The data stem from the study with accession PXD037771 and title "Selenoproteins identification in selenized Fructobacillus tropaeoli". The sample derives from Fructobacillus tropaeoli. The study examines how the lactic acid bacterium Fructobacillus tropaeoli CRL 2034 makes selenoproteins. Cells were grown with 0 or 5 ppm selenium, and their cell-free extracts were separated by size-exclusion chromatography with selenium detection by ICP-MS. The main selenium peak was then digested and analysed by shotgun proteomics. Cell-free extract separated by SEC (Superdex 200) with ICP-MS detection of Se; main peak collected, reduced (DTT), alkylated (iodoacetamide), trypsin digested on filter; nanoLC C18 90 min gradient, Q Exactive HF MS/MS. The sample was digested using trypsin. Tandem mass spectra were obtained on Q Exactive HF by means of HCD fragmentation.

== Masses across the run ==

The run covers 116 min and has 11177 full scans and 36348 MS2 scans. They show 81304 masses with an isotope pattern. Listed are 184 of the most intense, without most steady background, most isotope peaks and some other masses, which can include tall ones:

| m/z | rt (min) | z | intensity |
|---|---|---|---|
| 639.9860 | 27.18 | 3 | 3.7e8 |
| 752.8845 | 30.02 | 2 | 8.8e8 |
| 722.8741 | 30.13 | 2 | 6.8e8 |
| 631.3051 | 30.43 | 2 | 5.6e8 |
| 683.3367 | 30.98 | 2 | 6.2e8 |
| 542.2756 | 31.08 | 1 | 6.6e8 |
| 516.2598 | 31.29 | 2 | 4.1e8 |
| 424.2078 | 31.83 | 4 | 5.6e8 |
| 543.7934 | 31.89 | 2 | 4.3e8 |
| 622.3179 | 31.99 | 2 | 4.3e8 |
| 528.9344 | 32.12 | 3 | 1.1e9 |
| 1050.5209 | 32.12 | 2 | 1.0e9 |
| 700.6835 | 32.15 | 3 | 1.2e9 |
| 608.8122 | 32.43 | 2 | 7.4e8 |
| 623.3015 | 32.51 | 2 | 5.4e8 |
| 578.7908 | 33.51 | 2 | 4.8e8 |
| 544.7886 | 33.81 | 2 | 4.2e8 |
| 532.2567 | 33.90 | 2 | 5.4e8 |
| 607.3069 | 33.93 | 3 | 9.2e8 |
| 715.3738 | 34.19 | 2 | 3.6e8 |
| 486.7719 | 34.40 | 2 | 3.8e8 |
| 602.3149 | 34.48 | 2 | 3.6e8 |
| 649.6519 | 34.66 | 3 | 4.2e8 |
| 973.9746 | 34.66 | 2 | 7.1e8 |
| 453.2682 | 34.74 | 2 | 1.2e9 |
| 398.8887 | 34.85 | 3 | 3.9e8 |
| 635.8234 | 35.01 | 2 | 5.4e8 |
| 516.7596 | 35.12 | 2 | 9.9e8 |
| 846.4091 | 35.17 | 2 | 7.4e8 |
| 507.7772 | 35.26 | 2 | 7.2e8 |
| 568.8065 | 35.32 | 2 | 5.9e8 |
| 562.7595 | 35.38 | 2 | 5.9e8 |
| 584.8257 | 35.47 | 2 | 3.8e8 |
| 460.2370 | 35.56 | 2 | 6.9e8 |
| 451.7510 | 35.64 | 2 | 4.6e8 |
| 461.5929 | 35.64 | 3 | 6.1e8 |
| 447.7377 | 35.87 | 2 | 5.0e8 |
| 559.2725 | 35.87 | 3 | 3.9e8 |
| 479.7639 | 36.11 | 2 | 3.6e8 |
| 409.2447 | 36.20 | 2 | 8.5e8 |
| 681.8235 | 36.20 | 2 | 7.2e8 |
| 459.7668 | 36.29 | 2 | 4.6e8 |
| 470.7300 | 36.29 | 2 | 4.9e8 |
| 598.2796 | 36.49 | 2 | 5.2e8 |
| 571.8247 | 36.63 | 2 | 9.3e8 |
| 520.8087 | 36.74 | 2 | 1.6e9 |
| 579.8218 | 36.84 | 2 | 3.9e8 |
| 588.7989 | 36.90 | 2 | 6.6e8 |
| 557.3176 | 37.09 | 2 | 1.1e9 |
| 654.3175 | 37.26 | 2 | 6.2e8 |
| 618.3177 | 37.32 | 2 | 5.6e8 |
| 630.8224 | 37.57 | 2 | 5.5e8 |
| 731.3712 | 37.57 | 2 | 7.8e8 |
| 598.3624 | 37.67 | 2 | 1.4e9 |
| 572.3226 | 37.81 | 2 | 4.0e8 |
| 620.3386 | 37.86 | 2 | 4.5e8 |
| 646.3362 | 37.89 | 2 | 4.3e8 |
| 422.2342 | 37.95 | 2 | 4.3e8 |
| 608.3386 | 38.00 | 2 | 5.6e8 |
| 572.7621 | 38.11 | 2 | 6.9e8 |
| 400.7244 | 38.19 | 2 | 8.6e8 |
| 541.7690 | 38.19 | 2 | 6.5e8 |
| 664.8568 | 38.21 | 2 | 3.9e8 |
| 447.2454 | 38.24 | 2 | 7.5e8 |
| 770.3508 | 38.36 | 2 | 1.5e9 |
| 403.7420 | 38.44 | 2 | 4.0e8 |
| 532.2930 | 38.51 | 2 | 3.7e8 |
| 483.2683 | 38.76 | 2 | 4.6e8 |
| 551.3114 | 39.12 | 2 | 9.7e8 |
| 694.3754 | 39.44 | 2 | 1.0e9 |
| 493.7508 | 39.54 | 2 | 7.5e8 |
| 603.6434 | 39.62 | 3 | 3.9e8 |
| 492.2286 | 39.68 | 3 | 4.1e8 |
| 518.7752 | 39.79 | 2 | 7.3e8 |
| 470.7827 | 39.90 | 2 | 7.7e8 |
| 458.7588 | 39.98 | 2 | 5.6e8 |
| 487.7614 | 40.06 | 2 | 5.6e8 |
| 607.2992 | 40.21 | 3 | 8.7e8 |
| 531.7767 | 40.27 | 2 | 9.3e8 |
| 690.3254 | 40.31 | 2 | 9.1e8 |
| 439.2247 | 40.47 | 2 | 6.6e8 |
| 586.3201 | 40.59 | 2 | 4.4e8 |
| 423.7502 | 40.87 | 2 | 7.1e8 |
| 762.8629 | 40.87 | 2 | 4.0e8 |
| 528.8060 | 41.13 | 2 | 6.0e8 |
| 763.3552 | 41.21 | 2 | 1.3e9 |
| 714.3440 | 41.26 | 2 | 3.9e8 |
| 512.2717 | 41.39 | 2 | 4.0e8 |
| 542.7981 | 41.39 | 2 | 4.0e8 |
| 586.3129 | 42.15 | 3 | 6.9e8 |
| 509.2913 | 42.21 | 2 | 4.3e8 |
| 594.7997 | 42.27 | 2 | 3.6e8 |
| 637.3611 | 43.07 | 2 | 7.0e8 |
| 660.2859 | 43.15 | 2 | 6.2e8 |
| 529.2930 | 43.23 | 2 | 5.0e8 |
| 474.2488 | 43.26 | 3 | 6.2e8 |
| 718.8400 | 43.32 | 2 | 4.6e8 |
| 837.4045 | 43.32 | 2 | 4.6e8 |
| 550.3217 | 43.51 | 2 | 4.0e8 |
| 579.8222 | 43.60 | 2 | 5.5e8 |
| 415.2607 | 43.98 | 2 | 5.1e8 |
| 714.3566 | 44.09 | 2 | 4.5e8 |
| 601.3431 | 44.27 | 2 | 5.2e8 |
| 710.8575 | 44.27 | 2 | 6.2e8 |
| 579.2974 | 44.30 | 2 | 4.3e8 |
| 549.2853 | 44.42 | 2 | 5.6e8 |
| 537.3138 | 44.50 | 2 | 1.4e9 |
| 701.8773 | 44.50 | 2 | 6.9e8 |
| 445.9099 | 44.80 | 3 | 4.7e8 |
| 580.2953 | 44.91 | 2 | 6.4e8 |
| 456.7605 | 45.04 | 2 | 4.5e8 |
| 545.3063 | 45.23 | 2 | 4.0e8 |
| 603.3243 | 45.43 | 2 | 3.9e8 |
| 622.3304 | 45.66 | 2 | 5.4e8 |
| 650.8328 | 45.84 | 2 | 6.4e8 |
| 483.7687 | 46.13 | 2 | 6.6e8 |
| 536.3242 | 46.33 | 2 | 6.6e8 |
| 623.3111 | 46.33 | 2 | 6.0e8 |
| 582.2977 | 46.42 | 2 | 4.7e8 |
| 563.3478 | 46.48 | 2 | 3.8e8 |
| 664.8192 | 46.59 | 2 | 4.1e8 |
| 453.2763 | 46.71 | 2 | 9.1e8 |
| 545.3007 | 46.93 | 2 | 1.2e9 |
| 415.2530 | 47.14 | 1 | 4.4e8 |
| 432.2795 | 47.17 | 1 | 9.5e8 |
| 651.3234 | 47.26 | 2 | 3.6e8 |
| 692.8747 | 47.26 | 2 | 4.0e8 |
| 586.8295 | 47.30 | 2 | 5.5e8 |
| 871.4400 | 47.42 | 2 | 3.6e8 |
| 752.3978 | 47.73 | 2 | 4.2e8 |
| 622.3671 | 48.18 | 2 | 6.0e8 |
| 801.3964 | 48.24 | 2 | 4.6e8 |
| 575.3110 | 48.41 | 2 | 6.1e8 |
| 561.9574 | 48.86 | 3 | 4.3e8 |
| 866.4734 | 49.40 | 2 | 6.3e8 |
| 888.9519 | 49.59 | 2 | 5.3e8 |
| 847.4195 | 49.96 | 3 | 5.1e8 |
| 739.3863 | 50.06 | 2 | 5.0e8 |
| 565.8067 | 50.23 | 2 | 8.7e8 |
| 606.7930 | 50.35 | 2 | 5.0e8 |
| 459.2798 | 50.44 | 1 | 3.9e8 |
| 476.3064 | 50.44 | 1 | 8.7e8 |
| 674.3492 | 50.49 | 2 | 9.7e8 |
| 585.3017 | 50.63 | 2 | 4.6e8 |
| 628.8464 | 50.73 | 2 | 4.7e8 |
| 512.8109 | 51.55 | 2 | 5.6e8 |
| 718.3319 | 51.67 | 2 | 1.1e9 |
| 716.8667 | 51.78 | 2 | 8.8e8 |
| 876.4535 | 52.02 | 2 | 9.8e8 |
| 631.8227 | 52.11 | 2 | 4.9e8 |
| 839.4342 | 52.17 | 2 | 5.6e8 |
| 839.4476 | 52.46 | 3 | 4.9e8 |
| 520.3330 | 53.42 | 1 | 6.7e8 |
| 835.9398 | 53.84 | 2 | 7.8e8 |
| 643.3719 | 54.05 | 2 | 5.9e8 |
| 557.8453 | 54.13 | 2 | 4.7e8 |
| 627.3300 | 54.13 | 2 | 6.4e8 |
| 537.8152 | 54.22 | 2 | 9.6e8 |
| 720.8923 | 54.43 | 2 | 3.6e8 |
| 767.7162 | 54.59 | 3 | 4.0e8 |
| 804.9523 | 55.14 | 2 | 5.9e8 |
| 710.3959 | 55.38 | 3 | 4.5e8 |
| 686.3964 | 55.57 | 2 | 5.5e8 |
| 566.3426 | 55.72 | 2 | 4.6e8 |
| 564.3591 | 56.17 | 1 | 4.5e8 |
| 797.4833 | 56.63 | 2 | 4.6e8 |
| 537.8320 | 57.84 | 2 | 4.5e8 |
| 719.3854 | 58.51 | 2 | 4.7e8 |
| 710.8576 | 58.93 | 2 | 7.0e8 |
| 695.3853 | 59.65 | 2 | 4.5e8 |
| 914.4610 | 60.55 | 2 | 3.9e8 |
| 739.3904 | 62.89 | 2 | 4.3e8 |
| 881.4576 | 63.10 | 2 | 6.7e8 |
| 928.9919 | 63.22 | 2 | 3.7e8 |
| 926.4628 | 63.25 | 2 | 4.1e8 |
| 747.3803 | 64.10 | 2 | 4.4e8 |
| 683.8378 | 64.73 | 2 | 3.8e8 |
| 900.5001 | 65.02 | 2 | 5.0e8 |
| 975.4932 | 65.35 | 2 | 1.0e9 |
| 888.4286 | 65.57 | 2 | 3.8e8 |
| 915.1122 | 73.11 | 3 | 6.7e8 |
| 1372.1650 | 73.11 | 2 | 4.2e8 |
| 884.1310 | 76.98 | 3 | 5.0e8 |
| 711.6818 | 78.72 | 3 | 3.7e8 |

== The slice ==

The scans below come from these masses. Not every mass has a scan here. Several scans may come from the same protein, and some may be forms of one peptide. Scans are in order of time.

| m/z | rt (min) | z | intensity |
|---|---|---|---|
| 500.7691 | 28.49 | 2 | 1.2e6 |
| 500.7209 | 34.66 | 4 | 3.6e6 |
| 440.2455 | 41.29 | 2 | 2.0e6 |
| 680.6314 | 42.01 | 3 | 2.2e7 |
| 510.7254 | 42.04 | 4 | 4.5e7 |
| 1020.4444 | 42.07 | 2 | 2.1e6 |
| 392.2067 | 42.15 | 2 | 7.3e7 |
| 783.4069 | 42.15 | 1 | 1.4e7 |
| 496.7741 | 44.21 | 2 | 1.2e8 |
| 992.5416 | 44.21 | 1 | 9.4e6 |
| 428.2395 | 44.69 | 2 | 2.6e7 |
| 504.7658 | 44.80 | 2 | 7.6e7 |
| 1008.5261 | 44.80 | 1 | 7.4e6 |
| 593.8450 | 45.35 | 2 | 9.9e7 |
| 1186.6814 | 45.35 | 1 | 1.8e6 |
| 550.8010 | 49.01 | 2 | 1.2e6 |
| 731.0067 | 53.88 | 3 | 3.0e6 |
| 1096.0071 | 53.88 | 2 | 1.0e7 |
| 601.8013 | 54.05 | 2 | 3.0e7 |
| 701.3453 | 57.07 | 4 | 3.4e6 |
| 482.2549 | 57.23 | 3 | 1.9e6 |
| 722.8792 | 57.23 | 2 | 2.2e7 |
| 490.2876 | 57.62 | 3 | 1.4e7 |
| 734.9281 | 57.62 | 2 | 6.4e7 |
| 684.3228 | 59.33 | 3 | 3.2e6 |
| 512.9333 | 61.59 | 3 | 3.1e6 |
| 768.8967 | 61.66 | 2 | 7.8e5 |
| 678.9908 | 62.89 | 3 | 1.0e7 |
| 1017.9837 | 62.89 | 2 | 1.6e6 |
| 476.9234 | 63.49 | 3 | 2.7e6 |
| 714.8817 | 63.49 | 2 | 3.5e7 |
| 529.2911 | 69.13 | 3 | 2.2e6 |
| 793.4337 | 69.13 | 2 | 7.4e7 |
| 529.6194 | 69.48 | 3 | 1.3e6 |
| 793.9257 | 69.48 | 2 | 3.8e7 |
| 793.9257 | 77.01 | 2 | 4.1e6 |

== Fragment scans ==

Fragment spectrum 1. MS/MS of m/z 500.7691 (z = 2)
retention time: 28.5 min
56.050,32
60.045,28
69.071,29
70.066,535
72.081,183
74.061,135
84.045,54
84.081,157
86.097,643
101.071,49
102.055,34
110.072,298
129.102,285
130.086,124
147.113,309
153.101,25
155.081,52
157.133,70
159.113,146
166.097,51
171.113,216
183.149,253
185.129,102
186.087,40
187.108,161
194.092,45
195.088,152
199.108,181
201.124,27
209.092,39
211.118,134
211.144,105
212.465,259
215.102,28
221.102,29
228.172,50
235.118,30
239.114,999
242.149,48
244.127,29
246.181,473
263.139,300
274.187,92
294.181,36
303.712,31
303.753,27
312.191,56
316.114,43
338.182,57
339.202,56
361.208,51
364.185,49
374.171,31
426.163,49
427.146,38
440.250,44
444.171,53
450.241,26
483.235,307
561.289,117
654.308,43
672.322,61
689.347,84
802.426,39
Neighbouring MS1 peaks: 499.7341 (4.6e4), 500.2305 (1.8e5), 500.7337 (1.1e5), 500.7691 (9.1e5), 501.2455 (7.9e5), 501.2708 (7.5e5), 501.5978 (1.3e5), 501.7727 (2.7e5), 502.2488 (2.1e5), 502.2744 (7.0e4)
Ions assigned:
147.113 y1
246.181 y2
361.208 y3
561.289 y5
689.347 y6
802.426 y7
450.241 y8(2+)
199.108 b2
312.191 b3
440.250 b4
129.102 y1-18
130.086 y1-17
228.172 y2-18
672.322 y6-17
294.181 b3-18
74.061 a1
171.113 a2
316.114 int AED
339.202 int PIQ
444.171 int QAED
654.308 int PIQAED
70.066 imm(P)
72.081 imm(V)
84.045 imm(E-18)
84.081 imm(K-17)
86.097 imm(L/I)
101.071 imm(Q)
102.055 imm(E)
First choice: TPIQAEDVK - 0.99

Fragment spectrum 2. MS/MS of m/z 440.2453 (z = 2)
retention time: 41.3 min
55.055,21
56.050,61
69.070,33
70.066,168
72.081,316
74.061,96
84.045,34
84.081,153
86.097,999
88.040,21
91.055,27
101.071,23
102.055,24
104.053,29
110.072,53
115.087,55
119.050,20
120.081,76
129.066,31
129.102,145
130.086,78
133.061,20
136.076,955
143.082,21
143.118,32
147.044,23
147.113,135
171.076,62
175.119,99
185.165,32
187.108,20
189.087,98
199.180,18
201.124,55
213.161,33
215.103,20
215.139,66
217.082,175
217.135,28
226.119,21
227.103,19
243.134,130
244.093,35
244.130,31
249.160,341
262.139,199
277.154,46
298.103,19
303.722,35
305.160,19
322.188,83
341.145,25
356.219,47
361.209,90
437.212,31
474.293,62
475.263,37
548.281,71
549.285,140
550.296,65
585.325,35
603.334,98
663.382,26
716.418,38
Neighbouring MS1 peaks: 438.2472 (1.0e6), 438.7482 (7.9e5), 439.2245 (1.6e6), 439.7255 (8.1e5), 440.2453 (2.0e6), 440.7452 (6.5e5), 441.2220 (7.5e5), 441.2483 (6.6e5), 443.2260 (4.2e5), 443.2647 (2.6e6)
Ions assigned:
147.113 y1
262.139 y2
361.209 y3
474.293 y4
603.334 y5
716.418 y6
277.154 b2
129.102 y1-18
130.086 y1-17
244.130 y2-18
585.325 y5-18
249.160 a2
185.165 int LV-28
187.108 int VD-28
213.161 int LV
215.103 int VD
215.139 int LE-28
243.134 int LE
356.219 int LEL
72.081 imm(V)
84.045 imm(E-18)
84.081 imm(K-17)
86.097 imm(L/I)
88.040 imm(D)
102.055 imm(E)
136.076 imm(Y)
First choice: YLELVDK - 0.99

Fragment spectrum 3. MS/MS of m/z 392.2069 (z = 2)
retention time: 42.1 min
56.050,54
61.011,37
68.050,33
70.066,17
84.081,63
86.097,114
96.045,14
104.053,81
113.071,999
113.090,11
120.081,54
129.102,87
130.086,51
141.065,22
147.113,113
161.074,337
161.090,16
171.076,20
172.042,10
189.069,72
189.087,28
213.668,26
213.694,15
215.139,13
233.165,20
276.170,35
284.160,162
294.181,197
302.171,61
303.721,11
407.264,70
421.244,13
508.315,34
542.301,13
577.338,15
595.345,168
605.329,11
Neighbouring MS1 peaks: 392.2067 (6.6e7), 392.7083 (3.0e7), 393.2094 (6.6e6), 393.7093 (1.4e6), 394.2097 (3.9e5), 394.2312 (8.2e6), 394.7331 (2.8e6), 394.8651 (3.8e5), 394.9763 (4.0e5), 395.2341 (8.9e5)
Ions assigned:
147.113 y1
294.181 y2
407.264 y3
508.315 y4
595.345 y5
189.069 b2
129.102 y1-18
130.086 y1-17
276.170 y2-18
577.338 y5-18
161.074 a2
161.090 int ST-28
171.076 int ST-18
189.087 int ST
215.139 int TL
284.160 int STL-18
302.171 int STL
84.081 imm(K-17)
86.097 imm(L/I)
104.053 imm(M)
120.081 imm(F)
First choice: GMSTLFK - 0.99

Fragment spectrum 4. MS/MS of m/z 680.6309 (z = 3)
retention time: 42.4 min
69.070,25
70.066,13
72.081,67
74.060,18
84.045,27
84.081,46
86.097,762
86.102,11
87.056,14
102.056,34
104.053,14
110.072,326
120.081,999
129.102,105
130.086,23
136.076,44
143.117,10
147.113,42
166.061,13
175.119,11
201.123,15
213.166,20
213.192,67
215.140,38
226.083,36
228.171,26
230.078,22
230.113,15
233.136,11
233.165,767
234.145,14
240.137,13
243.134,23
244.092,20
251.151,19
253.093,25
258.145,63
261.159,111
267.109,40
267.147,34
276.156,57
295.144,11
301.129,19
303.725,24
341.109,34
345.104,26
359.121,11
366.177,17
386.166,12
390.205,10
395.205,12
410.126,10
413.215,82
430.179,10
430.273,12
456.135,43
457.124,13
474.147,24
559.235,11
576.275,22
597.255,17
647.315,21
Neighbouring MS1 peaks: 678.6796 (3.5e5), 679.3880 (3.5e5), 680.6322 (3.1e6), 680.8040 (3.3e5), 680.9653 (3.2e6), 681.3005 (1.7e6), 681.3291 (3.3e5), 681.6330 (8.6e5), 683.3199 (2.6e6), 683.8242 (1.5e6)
Ions assigned:
147.113 y1
74.060 y1(2+)
276.156 y2
413.215 y3
576.275 y4
647.315 y5
597.255 y9(2+)
261.159 b2
390.205 b3
129.102 y1-18
130.086 y1-17
258.145 y2-18
395.205 y3-18
233.165 a2
215.140 int IE-28
226.083 int EN-18
230.078 int ND
243.134 int IE
244.092 int EN
251.151 int IH
253.093 int HD
267.109 int HE
301.129 int YH
341.109 int END-18
345.104 int NDD
359.121 int END
366.177 int DIH
474.147 int ENDD
84.045 imm(E-18)
84.081 imm(K-17)
86.097 imm(L/I)
87.056 imm(N)
102.056 imm(E)
104.053 imm(M)
110.072 imm(H)
120.081 imm(F)
136.076 imm(Y)
First choice: FIENDDIHDYMAYHEK - 0.99

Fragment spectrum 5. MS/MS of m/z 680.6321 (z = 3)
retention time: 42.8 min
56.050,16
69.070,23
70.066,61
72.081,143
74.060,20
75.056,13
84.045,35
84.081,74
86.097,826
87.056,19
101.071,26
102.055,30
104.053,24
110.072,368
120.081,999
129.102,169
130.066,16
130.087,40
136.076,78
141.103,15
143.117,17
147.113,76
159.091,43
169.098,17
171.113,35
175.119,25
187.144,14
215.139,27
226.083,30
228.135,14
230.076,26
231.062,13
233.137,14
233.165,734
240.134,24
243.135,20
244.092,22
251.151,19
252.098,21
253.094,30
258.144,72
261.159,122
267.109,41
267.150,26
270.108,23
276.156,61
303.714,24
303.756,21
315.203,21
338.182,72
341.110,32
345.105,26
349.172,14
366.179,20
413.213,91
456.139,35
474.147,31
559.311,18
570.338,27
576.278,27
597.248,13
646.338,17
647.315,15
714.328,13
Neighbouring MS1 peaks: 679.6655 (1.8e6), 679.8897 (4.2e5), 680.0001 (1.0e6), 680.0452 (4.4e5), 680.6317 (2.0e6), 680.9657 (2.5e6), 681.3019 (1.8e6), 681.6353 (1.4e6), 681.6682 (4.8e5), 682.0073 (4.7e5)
The same precursor as scan 4 and at about the same time. Shared peaks include scan 4's b2, y1, y1(2+), y2, y3, y4 and y5.
Ions assigned:
147.113 y1
74.060 y1(2+)
276.156 y2
413.213 y3
576.278 y4
647.315 y5
261.159 b2
129.102 y1-18
130.087 y1-17
258.144 y2-18
130.066 y2-17(2+)
233.165 a2
215.139 int IE-28
226.083 int EN-18
230.076 int ND
231.062 int DD
243.135 int IE
244.092 int EN
251.151 int IH
253.094 int HD
267.109 int HE
345.105 int NDD
366.179 int DIH
474.147 int ENDD
84.045 imm(E-18)
84.081 imm(K-17)
86.097 imm(L/I)
87.056 imm(N)
102.055 imm(E)
104.053 imm(M)
110.072 imm(H)
120.081 imm(F)
136.076 imm(Y)
First choice: FIENDDIHDYMAYHEK - 0.90

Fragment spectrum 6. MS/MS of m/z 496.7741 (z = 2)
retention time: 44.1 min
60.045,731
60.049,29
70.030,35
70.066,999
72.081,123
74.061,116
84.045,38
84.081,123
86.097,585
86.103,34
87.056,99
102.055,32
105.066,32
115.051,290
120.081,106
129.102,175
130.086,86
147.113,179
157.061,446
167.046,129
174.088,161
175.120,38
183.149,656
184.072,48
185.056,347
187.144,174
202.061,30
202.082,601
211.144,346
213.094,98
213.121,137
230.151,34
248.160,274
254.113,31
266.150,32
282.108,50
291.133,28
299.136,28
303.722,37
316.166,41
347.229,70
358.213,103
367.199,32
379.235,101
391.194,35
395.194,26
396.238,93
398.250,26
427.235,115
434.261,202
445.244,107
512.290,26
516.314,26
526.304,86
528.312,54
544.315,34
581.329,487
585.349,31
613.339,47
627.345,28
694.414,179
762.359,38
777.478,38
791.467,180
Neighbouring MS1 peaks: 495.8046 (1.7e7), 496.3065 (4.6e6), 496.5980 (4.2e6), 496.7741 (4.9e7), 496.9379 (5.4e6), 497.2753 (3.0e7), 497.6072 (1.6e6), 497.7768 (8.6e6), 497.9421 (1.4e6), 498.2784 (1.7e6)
Ions assigned:
147.113 y1
248.160 y2
347.229 y3
434.261 y4
581.329 y5
694.414 y6
791.467 y7
396.238 y7(2+)
202.082 b2
299.136 b3
129.102 y1-18
130.086 y1-17
230.151 y2-18
184.072 b2-18
185.056 b2-17
282.108 b3-17
395.194 b4-17
60.045 a1
174.088 a2
183.149 int PL-28
211.144 int PL
358.213 int PLF
445.244 int PLFS
544.315 int PLFSV
70.066 imm(P)
72.081 imm(V)
74.061 imm(T)
84.081 imm(K-17)
86.097 imm(L/I)
87.056 imm(N)
120.081 imm(F)
First choice: SNPLFSVTK - 0.99

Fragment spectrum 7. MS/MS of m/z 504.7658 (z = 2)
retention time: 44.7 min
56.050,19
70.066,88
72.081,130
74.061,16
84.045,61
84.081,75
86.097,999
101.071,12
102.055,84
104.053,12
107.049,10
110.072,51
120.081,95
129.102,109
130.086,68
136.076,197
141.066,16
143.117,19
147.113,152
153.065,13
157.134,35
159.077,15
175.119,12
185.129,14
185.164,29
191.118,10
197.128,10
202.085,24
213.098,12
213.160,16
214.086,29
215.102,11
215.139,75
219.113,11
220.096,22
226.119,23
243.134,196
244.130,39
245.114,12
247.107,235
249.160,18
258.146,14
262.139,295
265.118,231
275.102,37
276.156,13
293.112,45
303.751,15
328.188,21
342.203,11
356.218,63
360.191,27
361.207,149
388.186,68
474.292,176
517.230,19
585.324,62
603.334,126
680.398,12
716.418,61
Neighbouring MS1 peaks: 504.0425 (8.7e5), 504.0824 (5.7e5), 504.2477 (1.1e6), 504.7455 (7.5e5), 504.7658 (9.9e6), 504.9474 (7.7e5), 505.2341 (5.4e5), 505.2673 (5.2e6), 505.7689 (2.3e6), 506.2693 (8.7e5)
Against scan 2, this peptide measures about 129.04 Da heavier. Recurring here: that scan's y1, y2, y3, y4, y5 and y6.
Ions assigned:
147.113 y1
262.139 y2
361.207 y3
474.292 y4
603.334 y5
716.418 y6
293.112 b2
129.102 y1-18
130.086 y1-17
244.130 y2-18
245.114 y2-17
585.324 y5-18
275.102 b2-18
388.186 b3-18
517.230 b4-18
102.055 a1
265.118 a2
185.164 int LV-28
213.160 int LV
215.102 int VD
215.139 int LE-28
243.134 int LE
328.188 int LVD
342.203 int ELV
356.218 int LEL
72.081 imm(V)
84.045 imm(E-18)
84.081 imm(K-17)
86.097 imm(L/I)
136.076 imm(Y)
First choice: EYLELVDK - 0.99

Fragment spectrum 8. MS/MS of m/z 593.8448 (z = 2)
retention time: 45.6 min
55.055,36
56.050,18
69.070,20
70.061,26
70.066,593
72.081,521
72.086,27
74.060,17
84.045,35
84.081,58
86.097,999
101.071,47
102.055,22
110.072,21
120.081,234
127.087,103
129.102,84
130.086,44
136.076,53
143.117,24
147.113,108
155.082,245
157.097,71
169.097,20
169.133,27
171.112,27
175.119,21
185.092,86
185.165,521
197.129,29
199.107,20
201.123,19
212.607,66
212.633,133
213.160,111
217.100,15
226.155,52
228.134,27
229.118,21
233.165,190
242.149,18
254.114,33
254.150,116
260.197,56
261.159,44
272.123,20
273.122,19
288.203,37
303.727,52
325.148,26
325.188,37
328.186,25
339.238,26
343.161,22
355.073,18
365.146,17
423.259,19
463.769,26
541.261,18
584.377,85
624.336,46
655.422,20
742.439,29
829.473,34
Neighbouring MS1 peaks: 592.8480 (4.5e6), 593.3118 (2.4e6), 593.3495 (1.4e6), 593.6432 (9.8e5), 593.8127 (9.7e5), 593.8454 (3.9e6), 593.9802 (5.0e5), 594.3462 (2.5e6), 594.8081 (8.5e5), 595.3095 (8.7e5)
Ions assigned:
147.113 y1
260.197 y2
584.377 y5
742.439 y7
829.473 y8
463.769 y9(2+)
261.159 b2
129.102 y1-18
130.086 y1-17
233.165 a2
157.097 int PS-28
169.097 int AP
169.133 int PV-28
185.092 int PS
197.129 int PV
228.134 int VQ
242.149 int QI
254.114 int PSS-18
272.123 int PSS
325.188 int PVQ
343.161 int PSSA
70.066 imm(P)
72.081 imm(V)
84.045 imm(Q-17)
84.081 imm(K-17)
86.097 imm(L/I)
101.071 imm(Q)
120.081 imm(F)
First choice: FLPSSAPVQIK - 0.99

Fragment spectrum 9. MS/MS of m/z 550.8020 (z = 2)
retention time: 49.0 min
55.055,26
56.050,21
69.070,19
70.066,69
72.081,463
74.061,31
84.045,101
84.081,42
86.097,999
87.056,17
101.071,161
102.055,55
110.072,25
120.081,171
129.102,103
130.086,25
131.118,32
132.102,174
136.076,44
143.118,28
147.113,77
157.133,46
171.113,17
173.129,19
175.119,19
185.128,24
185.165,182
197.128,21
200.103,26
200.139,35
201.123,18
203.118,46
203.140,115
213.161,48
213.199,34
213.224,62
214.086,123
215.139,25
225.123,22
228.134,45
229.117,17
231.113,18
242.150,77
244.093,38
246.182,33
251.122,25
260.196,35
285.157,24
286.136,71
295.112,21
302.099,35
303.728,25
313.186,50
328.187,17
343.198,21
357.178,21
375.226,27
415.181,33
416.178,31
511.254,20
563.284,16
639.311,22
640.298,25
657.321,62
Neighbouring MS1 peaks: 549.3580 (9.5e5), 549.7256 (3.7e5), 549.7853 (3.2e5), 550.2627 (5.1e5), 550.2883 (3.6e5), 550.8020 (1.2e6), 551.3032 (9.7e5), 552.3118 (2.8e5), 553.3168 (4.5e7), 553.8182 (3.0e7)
Ions assigned:
132.102 y1
203.140 y2
242.150 b2
343.198 b3
657.321 b6
185.128 y2-18
313.186 y3-18
225.123 b2-17
511.254 b5-17
639.311 b6-18
640.298 b6-17
357.178 int NEI
416.178 int TANE
74.061 imm(T)
84.045 imm(E-18)
86.097 imm(L/I)
87.056 imm(N)
101.071 imm(Q)
102.055 imm(E)
First choice: IQTANEIQAL - 0.99

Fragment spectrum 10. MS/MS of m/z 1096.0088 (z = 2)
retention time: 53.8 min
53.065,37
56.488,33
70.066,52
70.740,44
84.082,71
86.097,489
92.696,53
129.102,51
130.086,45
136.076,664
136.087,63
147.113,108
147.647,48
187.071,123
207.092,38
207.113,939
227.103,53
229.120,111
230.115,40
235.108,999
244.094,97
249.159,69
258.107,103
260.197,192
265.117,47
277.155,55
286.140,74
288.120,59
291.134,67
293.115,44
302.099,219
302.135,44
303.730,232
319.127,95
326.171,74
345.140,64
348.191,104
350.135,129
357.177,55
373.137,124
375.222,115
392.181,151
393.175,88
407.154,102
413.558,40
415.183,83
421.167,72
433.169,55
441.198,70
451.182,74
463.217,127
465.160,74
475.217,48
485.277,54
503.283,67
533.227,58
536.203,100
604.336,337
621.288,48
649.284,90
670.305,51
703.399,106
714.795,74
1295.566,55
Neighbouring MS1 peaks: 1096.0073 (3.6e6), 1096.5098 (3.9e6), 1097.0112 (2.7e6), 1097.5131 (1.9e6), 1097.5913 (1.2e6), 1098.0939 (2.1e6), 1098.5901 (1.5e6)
Ions assigned:
147.113 y1
260.197 y2
375.222 y3
503.283 y4
604.336 y5
703.399 y6
235.108 b2
348.191 b3
463.217 b4
649.284 b6
129.102 y1-18
130.086 y1-17
485.277 y4-18
207.113 a2
621.288 a6
187.071 int GE
227.103 int PE
229.120 int LD
230.115 int TQ
244.094 int QD
249.159 int YL-28
265.117 int YT
277.155 int YL
286.140 int LDG
288.120 int TAD
293.115 int EY
302.099 int DGE
326.171 int PEV
345.140 int TQD
350.135 int GEY
357.177 int QDL
392.181 int YLD
415.183 int LDGE
451.182 int GEYT
465.160 int DGEY
670.305 int PEVTQD
70.066 imm(P)
84.082 imm(K-17)
86.097 imm(L/I)
136.076 imm(Y)
First choice: AYLDGEYTADYPEVTQDLK - 0.99

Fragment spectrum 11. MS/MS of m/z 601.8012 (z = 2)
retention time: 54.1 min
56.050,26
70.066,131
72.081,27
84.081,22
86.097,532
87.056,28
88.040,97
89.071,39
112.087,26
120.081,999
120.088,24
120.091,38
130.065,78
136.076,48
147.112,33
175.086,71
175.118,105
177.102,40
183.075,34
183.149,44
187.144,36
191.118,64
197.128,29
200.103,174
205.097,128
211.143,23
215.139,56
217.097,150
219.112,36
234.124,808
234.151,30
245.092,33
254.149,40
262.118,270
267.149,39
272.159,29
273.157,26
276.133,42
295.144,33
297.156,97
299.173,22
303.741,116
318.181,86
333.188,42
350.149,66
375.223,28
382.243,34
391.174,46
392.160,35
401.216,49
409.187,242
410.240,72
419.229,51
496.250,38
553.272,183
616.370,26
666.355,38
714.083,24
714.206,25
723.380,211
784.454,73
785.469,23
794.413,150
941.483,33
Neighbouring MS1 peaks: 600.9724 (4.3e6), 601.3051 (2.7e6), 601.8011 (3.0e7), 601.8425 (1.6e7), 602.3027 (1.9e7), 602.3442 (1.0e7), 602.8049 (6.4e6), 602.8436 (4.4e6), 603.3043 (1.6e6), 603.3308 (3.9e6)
Ions assigned:
175.118 y1
333.188 y3
496.250 y4
553.272 y5
666.355 y6
723.380 y7
794.413 y8
941.483 y9
262.118 b2
409.187 b3
245.092 b2-17
391.174 b3-18
392.160 b3-17
87.056 a1
234.124 a2
191.118 int FA-28
219.112 int FA
267.149 int FF-28
276.133 int FAG
295.144 int FF
299.173 int AGLG
86.097 imm(L/I)
112.087 imm(R-17)
120.081 imm(F)
136.076 imm(Y)
First choice: NFFAGLGYSAR - 0.99
Likely also present: FGLTPAQIIDK (2+), giving y1 147.112, b2 205.097, b3 318.181, y3 375.223, b4 419.229, y5 616.370, y7 784.454

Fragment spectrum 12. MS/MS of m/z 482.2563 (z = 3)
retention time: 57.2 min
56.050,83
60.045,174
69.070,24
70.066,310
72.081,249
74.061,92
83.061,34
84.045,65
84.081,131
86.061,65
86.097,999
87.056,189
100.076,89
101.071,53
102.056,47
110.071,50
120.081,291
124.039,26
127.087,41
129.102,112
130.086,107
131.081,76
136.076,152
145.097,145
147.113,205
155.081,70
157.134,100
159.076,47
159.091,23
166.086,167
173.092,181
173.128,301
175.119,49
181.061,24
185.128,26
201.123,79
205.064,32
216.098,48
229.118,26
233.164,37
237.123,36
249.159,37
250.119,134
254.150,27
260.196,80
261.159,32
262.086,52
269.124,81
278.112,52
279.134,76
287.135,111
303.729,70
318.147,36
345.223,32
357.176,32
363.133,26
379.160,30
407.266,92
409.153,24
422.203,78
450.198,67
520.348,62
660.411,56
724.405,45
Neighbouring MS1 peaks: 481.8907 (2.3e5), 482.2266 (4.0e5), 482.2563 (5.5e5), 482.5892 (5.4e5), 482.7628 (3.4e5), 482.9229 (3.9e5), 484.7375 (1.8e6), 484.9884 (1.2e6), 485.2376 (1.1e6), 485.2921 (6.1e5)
Ions assigned:
147.113 y1
74.061 y1(2+)
260.196 y2
407.266 y3
520.348 y4
724.405 y6
173.092 b2
287.135 b3
450.198 b4
129.102 y1-18
130.086 y1-17
660.411 y6-64
155.081 b2-18
269.124 b3-18
145.097 a2
422.203 a4
131.081 int SA-28
159.076 int SA
173.128 int LS-28
201.123 int LS
205.064 int GM[Oxidation]
216.098 int TN
233.164 int IF-28
250.119 int NY-28
261.159 int IF
278.112 int NY
318.147 int GM[Oxidation]I
363.133 int SAGM[Oxidation]
379.160 int TNY
60.045 imm(S)
84.081 imm(K-17)
86.097 imm(L/I)
87.056 imm(N)
120.081 imm(F)
136.076 imm(Y)
First choice: ATNYLSAGM[Oxidation]IFLK - 0.99

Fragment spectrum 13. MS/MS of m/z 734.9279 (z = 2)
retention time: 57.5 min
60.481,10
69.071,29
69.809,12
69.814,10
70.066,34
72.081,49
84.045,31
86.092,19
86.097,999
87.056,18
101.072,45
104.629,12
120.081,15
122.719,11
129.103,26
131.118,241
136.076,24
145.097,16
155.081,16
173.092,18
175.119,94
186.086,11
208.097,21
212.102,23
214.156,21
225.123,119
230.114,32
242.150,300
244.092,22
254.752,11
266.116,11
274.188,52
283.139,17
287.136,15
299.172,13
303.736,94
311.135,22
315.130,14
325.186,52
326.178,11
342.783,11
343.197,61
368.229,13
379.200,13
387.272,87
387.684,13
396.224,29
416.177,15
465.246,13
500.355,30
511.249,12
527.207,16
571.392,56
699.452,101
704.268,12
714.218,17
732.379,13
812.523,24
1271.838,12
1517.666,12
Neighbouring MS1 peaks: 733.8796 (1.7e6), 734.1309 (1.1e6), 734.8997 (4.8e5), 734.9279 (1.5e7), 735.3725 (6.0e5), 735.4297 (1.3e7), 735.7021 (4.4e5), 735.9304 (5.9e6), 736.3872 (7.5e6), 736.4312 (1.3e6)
Relative to scan 9, this peptide measures about 368.25 Da heavier. Recurring here: scan 9's b2 and b3. Shifted by that mass: that scan's y1 to 500.355 (y4 here), y2 to 571.392 (y5 here).
Ions assigned:
175.119 y1
274.188 y2
387.272 y3
500.355 y4
571.392 y5
699.452 y6
242.150 b2
343.197 b3
225.123 b2-17
325.186 b3-18
396.224 b4-18
511.249 b5-17
214.156 a2
145.097 int TA-28
155.081 int TA-18
173.092 int TA
186.086 int AN
212.102 int QT-18
230.114 int QT
244.092 int NE
287.136 int TAN
315.130 int ANE
416.177 int TANE
72.081 imm(V)
84.045 imm(E-18)
86.097 imm(L/I)
87.056 imm(N)
101.072 imm(Q)
First choice: IQTANEIQALLVR - 0.99

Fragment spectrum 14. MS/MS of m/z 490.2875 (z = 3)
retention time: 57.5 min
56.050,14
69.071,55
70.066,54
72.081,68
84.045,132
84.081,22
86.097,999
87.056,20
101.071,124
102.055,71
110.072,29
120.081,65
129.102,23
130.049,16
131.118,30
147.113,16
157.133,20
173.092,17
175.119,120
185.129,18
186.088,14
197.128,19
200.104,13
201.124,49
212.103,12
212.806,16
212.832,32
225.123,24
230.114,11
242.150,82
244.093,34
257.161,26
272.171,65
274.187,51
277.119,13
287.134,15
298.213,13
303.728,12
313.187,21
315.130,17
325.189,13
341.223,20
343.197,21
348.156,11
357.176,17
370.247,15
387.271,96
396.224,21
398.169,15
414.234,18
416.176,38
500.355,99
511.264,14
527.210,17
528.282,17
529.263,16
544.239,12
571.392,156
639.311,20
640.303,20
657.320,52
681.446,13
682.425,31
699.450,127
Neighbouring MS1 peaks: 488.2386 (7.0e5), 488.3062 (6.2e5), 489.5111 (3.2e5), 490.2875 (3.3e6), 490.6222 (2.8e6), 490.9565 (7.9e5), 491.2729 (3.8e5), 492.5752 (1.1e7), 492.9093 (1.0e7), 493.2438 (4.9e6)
The same neutral mass as scan 13, at another charge and at about the same time. Shared peaks include that scan's b2, b3, y1, y2, y3, y4, y5 and y6.
Ions assigned:
175.119 y1
274.187 y2
387.271 y3
500.355 y4
571.392 y5
699.450 y6
242.150 b2
343.197 b3
414.234 b4
528.282 b5
657.320 b6
257.161 y2-17
370.247 y3-17
682.425 y6-17
225.123 b2-17
325.189 b3-18
396.224 b4-18
639.311 b6-18
157.133 int AL-28
173.092 int TA
185.129 int AL
186.088 int AN
200.104 int QA
212.103 int QT-18
230.114 int QT
244.093 int NE
287.134 int TAN
298.213 int ALL
313.187 int IQA
315.130 int ANE
357.176 int NEI
416.176 int TANE
72.081 imm(V)
84.045 imm(E-18)
86.097 imm(L/I)
87.056 imm(N)
101.071 imm(Q)
102.055 imm(E)
First choice: IQTANEIQALLVR - 0.99

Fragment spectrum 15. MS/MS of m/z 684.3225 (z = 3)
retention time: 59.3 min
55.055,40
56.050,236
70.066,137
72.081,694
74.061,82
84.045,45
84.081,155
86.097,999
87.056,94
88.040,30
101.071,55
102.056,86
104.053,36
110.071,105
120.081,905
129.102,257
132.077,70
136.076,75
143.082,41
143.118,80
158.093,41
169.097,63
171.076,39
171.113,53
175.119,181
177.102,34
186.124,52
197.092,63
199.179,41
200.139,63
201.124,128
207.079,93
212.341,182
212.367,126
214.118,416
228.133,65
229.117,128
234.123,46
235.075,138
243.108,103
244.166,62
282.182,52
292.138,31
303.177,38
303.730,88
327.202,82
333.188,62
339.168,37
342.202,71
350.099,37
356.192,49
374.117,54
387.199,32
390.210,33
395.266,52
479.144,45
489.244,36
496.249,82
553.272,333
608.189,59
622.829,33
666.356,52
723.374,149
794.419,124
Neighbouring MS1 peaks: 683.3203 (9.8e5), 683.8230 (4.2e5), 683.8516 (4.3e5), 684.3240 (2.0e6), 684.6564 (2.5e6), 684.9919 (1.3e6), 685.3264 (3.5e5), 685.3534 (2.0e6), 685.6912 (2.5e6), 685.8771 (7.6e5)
Against scan 11, the neutral mass is about 848.36 Da heavier. Recurring here: that scan's y1, y3, y4, y5, y6, y7 and y8.
Ions assigned:
175.119 y1
333.188 y3
496.249 y4
553.272 y5
666.356 y6
723.374 y7
794.419 y8
235.075 b2
350.099 b3
479.144 b4
608.189 b5
158.093 y1-17
171.076 b2-64
207.079 a2
143.118 int GL-28
171.113 int GL
228.133 int GLG
374.117 int DEE
84.045 imm(E-18)
84.081 imm(K-17)
86.097 imm(L/I)
87.056 imm(N)
88.040 imm(D)
102.056 imm(E)
104.053 imm(M)
120.081 imm(F)
136.076 imm(Y)
First choice: M[Oxidation]SDEEIKNFFAGLGYSAR - 0.99

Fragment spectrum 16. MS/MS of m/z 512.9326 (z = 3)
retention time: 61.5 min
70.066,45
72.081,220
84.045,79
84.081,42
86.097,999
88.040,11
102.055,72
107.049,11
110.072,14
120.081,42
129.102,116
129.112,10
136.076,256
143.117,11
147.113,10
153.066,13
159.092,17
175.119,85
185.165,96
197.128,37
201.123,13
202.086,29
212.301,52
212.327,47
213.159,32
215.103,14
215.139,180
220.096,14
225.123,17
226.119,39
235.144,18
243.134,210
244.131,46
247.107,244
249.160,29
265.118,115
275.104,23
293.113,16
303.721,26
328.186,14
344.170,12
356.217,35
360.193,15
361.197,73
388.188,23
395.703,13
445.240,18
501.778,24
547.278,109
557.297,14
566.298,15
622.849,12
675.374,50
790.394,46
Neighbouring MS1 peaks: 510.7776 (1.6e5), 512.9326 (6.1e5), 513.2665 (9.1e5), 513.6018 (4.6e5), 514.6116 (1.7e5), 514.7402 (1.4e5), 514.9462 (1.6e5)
Compared with scan 7, the neutral mass is about 528.26 Da heavier. Shared peaks include that scan's b2. Moved by the same mass: scan 7's y1 to 675.374 (y4 here), y2 to 790.394 (y5 here).
Ions assigned:
175.119 y1
361.197 y2
547.278 y3
675.374 y4
790.394 y5
395.703 y5(2+)
445.240 y6(2+)
501.778 y7(2+)
566.298 y8(2+)
622.849 y9(2+)
293.113 b2
344.170 y2-17
557.297 y8-18(2+)
275.104 b2-18
388.188 b3-18
102.055 a1
265.118 a2
185.165 int LV-28
213.159 int LV
215.103 int VD
215.139 int LE-28
225.123 int LE-18
243.134 int LE
244.131 int DK
328.186 int LVD
356.217 int LEL
72.081 imm(V)
84.045 imm(E-18)
84.081 imm(K-17)
86.097 imm(L/I)
88.040 imm(D)
129.112 imm(R)
136.076 imm(Y)
159.092 imm(W)
First choice: EYLELVDKWWR - 0.99

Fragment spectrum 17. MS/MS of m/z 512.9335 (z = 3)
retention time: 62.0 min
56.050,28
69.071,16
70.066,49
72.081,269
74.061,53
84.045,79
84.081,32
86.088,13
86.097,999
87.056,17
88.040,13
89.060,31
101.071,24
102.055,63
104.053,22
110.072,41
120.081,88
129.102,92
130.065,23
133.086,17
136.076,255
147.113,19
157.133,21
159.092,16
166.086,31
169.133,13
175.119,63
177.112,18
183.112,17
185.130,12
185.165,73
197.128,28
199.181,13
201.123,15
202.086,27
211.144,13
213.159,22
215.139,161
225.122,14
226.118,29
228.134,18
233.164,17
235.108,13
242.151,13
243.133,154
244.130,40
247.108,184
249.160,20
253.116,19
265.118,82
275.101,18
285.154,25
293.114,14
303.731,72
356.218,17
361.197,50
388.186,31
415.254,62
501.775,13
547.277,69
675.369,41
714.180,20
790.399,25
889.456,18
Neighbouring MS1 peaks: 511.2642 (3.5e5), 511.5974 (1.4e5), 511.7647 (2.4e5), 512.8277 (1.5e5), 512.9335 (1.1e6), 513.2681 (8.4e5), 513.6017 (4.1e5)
Same precursor as scan 16 and at about the same time. Recurring here: that scan's b2, y1, y2, y3, y4, y5 and y7(2+).
Ions assigned:
175.119 y1
361.197 y2
547.277 y3
675.369 y4
790.399 y5
889.456 y6
501.775 y7(2+)
293.114 b2
275.101 b2-18
388.186 b3-18
102.055 a1
265.118 a2
185.165 int LV-28
213.159 int LV
215.139 int LE-28
225.122 int LE-18
243.133 int LE
244.130 int DK
356.218 int LEL
72.081 imm(V)
84.045 imm(E-18)
84.081 imm(K-17)
86.097 imm(L/I)
88.040 imm(D)
136.076 imm(Y)
159.092 imm(W)
First choice: EYLELVDKWWR - 0.99

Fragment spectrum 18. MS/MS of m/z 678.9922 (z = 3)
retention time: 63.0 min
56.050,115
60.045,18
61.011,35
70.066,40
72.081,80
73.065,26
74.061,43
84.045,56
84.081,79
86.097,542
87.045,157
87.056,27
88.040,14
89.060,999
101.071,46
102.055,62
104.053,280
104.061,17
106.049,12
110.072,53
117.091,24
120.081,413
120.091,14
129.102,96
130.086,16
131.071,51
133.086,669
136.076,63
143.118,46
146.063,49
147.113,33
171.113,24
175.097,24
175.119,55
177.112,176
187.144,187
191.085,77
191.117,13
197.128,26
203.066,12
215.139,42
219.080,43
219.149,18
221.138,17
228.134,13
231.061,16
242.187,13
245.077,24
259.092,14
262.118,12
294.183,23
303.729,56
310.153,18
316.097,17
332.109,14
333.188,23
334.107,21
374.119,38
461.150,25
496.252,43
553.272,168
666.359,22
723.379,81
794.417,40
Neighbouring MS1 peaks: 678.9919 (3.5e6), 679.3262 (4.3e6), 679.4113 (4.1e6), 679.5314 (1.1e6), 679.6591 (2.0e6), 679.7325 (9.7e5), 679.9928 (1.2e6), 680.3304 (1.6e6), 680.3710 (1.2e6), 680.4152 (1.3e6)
Relative to scan 15, this peptide measures about 15.99 Da lighter. Recurring here: scan 15's y1, y3, y4, y5, y6, y7 and y8. Moved by the same mass: that scan's b2 to 219.080, b3 to 334.107.
Ions assigned:
175.119 y1
333.188 y3
496.252 y4
553.272 y5
666.359 y6
723.379 y7
794.417 y8
219.080 b2
334.107 b3
316.097 b3-18
191.085 a2
228.134 int GLG
332.109 int SDE
374.119 int DEE
461.150 int SDEE
60.045 imm(S)
84.045 imm(E-18)
84.081 imm(K-17)
86.097 imm(L/I)
87.056 imm(N)
88.040 imm(D)
102.055 imm(E)
104.053 imm(M)
120.081 imm(F)
136.076 imm(Y)
First choice: MSDEEIKNFFAGLGYSAR - 0.99

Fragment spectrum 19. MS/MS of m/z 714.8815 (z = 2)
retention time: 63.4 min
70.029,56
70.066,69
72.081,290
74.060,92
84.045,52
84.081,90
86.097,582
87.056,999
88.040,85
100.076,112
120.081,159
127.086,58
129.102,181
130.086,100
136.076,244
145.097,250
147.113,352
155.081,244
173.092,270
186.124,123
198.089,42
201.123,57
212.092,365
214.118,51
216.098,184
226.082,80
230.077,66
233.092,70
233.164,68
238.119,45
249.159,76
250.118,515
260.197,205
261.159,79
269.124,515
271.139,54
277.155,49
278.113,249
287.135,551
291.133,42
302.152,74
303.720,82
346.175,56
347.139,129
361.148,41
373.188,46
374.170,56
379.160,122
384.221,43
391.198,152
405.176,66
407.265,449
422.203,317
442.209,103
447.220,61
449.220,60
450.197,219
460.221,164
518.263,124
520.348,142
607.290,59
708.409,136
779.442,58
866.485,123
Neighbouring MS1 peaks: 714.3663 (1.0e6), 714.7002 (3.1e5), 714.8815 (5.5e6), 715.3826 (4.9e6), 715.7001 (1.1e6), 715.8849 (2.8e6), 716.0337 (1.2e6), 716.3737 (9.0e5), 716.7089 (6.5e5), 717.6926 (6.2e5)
Relative to scan 12, the neutral mass is about 16.00 Da lighter. Recurring here: that scan's b2, b3, b4, y1, y2, y3 and y4. Shifted by that mass: that scan's y6 to 708.409.
Ions assigned:
147.113 y1
260.197 y2
407.265 y3
520.348 y4
708.409 y6
779.442 y7
866.485 y8
173.092 b2
287.135 b3
450.197 b4
129.102 y1-18
130.086 y1-17
155.081 b2-18
269.124 b3-18
145.097 a2
422.203 a4
198.089 int TN-18
201.123 int LS
216.098 int TN
233.164 int IF-28
249.159 int YL-28
250.118 int NY-28
261.159 int IF
277.155 int YL
278.113 int NY
302.152 int GMI
347.139 int SAGM
361.148 int TNY-18
373.188 int AGMI
379.160 int TNY
391.198 int NYL
449.220 int GMIF
74.060 imm(T)
84.081 imm(K-17)
86.097 imm(L/I)
87.056 imm(N)
120.081 imm(F)
136.076 imm(Y)
First choice: ATNYLSAGMIFLK - 0.99

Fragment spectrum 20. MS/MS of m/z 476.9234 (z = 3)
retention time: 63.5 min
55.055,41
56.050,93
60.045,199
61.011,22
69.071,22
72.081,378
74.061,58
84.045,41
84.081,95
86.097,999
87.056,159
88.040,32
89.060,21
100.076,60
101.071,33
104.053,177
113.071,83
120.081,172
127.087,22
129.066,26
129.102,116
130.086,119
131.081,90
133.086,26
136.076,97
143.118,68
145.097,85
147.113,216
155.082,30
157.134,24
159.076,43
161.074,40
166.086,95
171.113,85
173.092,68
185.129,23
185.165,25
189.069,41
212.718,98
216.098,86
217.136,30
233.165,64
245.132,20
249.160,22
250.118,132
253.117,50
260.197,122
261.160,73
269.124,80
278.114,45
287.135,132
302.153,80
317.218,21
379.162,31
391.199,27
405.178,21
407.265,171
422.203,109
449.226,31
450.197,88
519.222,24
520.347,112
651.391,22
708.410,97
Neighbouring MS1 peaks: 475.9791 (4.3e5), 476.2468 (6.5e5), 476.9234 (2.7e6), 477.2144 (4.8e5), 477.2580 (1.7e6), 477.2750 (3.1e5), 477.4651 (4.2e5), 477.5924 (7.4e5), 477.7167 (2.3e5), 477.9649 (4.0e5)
Same neutral mass as scan 19, at another charge and at about the same time. Recurring here: scan 19's b2, b3, b4, y1, y2, y3, y4 and y6.
Ions assigned:
147.113 y1
74.061 y1(2+)
260.197 y2
407.265 y3
520.347 y4
651.391 y5
708.410 y6
173.092 b2
287.135 b3
450.197 b4
129.102 y1-18
130.086 y1-17
155.082 b2-18
269.124 b3-18
145.097 a2
422.203 a4
101.071 int AG-28
129.066 int AG
131.081 int SA-28
159.076 int SA
161.074 int GM-28
189.069 int GM
216.098 int TN
217.136 int MI-28
233.165 int IF-28
245.132 int MI
250.118 int NY-28
261.160 int IF
278.114 int NY
302.153 int GMI
379.162 int TNY
391.199 int NYL
60.045 imm(S)
84.081 imm(K-17)
86.097 imm(L/I)
87.056 imm(N)
104.053 imm(M)
120.081 imm(F)
136.076 imm(Y)
First choice: ATNYLSAGMIFLK - 0.99

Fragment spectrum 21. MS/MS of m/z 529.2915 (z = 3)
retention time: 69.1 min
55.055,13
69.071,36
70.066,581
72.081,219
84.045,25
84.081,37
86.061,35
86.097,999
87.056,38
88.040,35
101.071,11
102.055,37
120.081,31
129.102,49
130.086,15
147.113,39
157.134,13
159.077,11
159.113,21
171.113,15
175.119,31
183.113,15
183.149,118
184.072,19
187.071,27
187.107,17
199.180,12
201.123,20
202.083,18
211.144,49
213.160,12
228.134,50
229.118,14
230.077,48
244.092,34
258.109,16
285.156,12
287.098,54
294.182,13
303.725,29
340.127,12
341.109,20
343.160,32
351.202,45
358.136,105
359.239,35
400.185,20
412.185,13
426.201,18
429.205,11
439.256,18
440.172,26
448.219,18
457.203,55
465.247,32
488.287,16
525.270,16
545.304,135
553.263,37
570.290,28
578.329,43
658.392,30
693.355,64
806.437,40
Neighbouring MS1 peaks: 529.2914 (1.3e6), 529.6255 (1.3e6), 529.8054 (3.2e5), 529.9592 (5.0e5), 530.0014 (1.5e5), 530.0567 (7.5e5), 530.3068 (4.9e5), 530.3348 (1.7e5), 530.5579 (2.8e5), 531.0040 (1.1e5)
Ions assigned:
147.113 y1
294.182 y2
351.202 y3
465.247 y4
578.329 y5
693.355 y6
806.437 y7
230.077 b2
287.098 b3
358.136 b4
457.203 b5
570.290 b6
129.102 y1-18
130.086 y1-17
448.219 y4-17
340.127 b4-18
341.109 b4-17
440.172 b5-17
553.263 b6-17
87.056 a1
202.083 a2
171.113 int AV
183.149 int LP-28
201.123 int LD-28
211.144 int LP
213.160 int VL
228.134 int LN
229.118 int LD
244.092 int DGA
285.156 int LNG
343.160 int DLN
400.185 int DLNG
439.256 int PILD
70.066 imm(P)
72.081 imm(V)
84.081 imm(K-17)
86.097 imm(L/I)
88.040 imm(D)
120.081 imm(F)
First choice: NDGAVLPILDLNGFK - 0.99

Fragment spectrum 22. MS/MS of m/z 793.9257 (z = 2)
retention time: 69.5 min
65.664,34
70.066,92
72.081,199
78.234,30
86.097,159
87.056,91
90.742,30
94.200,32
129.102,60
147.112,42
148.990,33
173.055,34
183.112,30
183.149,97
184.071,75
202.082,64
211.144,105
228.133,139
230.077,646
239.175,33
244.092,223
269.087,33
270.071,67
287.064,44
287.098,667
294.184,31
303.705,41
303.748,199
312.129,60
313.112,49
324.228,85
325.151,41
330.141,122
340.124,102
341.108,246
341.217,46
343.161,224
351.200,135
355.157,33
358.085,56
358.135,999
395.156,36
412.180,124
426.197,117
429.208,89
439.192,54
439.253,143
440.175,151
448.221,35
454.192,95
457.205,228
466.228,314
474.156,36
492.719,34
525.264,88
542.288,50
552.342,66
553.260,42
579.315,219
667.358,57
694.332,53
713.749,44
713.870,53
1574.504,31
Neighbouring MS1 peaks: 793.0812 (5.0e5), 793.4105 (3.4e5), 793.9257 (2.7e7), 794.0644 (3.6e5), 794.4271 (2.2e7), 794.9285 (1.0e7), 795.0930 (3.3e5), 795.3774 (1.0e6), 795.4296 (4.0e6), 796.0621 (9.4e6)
Relative to scan 21, this peptide measures about 0.98 Da heavier. Shared peaks include scan 21's b2, b3, b4, b5, y1, y2 and y3. Moved by the same mass: that scan's y4 to 466.228, y5 to 579.315, y6 to 694.332.
Ions assigned:
147.112 y1
294.184 y2
351.200 y3
466.228 y4
579.315 y5
694.332 y6
230.077 b2
287.098 b3
358.135 b4
457.205 b5
129.102 y1-18
448.221 y4-18
269.087 b3-18
270.071 b3-17
340.124 b4-18
341.108 b4-17
439.192 b5-18
440.175 b5-17
553.260 b6-17
87.056 a1
202.082 a2
330.141 a4
429.208 a5
173.055 int DG
183.149 int LP-28
211.144 int LP
228.133 int GAV
244.092 int DGA
324.228 int LPI
341.217 int GAVL
343.161 int DGAV
439.253 int PILD
552.342 int PILDL
70.066 imm(P)
72.081 imm(V)
86.097 imm(L/I)
First choice: NDGAVLPILDLN[Deamidated]GFK - 0.99

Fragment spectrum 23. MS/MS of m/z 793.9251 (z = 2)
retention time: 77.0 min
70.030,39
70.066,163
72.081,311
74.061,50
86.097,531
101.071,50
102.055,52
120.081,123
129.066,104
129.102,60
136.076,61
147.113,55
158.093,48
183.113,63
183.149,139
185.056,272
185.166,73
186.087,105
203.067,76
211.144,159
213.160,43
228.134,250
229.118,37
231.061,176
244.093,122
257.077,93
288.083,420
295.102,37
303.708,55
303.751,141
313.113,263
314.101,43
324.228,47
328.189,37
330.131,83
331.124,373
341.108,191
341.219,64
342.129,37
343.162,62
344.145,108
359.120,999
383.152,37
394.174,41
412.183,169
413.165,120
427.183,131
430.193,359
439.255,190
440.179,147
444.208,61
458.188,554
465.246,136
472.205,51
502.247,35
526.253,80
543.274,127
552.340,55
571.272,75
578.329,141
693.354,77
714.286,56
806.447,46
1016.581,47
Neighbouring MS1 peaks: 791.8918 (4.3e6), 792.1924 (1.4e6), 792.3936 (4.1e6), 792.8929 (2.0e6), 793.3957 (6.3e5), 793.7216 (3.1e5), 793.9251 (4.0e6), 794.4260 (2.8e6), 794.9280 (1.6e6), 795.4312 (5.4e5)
Against scan 21, the neutral mass is about 0.98 Da heavier. The peaks in common include scan 21's y1, y4, y5, y6 and y7. Shifted by that mass: that scan's b2 to 231.061, b3 to 288.083, b4 to 359.120, b5 to 458.188, b6 to 571.272.
Ions assigned:
147.113 y1
465.246 y4
578.329 y5
693.354 y6
806.447 y7
1016.581 y9
231.061 b2
288.083 b3
359.120 b4
458.188 b5
571.272 b6
129.102 y1-18
341.108 b4-18
440.179 b5-18
203.067 a2
331.124 a4
430.193 a5
543.274 a6
101.071 int GA-28
129.066 int GA
183.149 int LP-28
185.166 int VL-28
211.144 int LP
213.160 int VL
228.134 int LN
229.118 int LD
244.093 int DGA
324.228 int LPI
341.219 int GAVL
343.162 int DLN
439.255 int PILD
552.340 int PILDL
70.066 imm(P)
72.081 imm(V)
86.097 imm(L/I)
120.081 imm(F)
First choice: N[Deamidated]DGAVLPILDLNGFK - 0.99

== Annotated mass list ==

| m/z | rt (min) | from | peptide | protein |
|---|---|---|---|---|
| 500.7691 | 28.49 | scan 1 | TPIQAEDVK | Phosphoketolase (A0A3F3H105) |
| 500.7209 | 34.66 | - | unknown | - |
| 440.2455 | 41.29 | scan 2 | YLELVDK | Phosphoketolase (A0A3F3H105) |
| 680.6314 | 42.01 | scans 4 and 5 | FIENDDIHDYMAYHEK | Phosphoketolase (A0A3F3H105) |
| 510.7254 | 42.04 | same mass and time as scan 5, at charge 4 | FIENDDIHDYMAYHEK | Phosphoketolase (A0A3F3H105) |
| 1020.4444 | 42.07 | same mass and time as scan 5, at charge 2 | FIENDDIHDYMAYHEK | Phosphoketolase (A0A3F3H105) |
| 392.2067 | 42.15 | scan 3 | GMSTLFK | Phosphoketolase (A0A3F3H105) |
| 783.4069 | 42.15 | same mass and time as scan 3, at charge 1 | GMSTLFK | Phosphoketolase (A0A3F3H105) |
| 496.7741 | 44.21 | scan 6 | SNPLFSVTK | Phosphoketolase (A0A3F3H105) |
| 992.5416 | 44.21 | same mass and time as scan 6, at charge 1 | SNPLFSVTK | Phosphoketolase (A0A3F3H105) |
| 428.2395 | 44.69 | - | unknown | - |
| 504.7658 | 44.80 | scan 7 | EYLELVDK | Phosphoketolase (A0A3F3H105) |
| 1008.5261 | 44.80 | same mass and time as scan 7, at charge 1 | EYLELVDK | Phosphoketolase (A0A3F3H105) |
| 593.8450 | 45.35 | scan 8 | FLPSSAPVQIK | Uncharacterized conserved protein involved in sex pheromone biosynthesis (CamS) (A0ABM9MYY1) |
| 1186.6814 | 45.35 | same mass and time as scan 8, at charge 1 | FLPSSAPVQIK | Uncharacterized conserved protein involved in sex pheromone biosynthesis (CamS) (A0ABM9MYY1) |
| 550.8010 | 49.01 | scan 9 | IQTANEIQAL | Uncharacterized conserved protein involved in sex pheromone biosynthesis (CamS) (A0ABM9MYY1) |
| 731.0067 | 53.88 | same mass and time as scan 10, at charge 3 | AYLDGEYTADYPEVTQDLK | Phosphoketolase (A0A3F3H105) |
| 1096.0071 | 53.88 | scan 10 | AYLDGEYTADYPEVTQDLK | Phosphoketolase (A0A3F3H105) |
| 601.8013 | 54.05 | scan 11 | NFFAGLGYSAR | Phosphoketolase (A0A3F3H105) |
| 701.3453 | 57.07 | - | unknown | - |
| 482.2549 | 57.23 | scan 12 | ATNYLSAGM[Oxidation]IFLK | Phosphoketolase (A0A3F3H105) |
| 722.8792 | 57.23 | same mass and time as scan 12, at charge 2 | ATNYLSAGM[Oxidation]IFLK | Phosphoketolase (A0A3F3H105) |
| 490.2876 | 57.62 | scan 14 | IQTANEIQALLVR | Uncharacterized conserved protein involved in sex pheromone biosynthesis (CamS) (A0ABM9MYY1) |
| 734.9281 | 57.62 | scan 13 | IQTANEIQALLVR | Uncharacterized conserved protein involved in sex pheromone biosynthesis (CamS) (A0ABM9MYY1) |
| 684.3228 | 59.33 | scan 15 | M[Oxidation]SDEEIKNFFAGLGYSAR | Phosphoketolase (A0A3F3H105) |
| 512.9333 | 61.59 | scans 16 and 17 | EYLELVDKWWR | Phosphoketolase (A0A3F3H105) |
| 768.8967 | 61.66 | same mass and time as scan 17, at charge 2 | EYLELVDKWWR | Phosphoketolase (A0A3F3H105) |
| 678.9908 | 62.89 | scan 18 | MSDEEIKNFFAGLGYSAR | Phosphoketolase (A0A3F3H105) |
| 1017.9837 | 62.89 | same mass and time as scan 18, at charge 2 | MSDEEIKNFFAGLGYSAR | Phosphoketolase (A0A3F3H105) |
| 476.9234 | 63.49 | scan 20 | ATNYLSAGMIFLK | Phosphoketolase (A0A3F3H105) |
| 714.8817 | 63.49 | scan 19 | ATNYLSAGMIFLK | Phosphoketolase (A0A3F3H105) |
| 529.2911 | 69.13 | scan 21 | NDGAVLPILDLNGFK | Phosphoketolase (A0A3F3H105) |
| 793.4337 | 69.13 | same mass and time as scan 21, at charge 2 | NDGAVLPILDLNGFK | Phosphoketolase (A0A3F3H105) |
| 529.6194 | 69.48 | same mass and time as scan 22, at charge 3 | NDGAVLPILDLN[Deamidated]GFK | Phosphoketolase (A0A3F3H105) |
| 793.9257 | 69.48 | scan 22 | NDGAVLPILDLN[Deamidated]GFK | Phosphoketolase (A0A3F3H105) |
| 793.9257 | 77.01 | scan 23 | N[Deamidated]DGAVLPILDLNGFK | Phosphoketolase (A0A3F3H105) |

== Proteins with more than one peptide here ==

- Scans 1, 2, 3, 4, 5, 6, 7, 10, 11, 12, 15, 16, 17, 18, 19, 20, 21, 22 and 23: 12 peptides of Phosphoketolase (FTRO_0080320, A0A3F3H105). These scans cover residues 8-49, 97-122, 195-209 and 219-252 of its 817 residues.
- Scans 8, 9, 13 and 14: 3 peptides of Uncharacterized conserved protein involved in sex pheromone biosynthesis (CamS) (R53137_KAKDMLNK_01254, A0ABM9MYY1). These scans cover residues 344-367 of its 381 residues.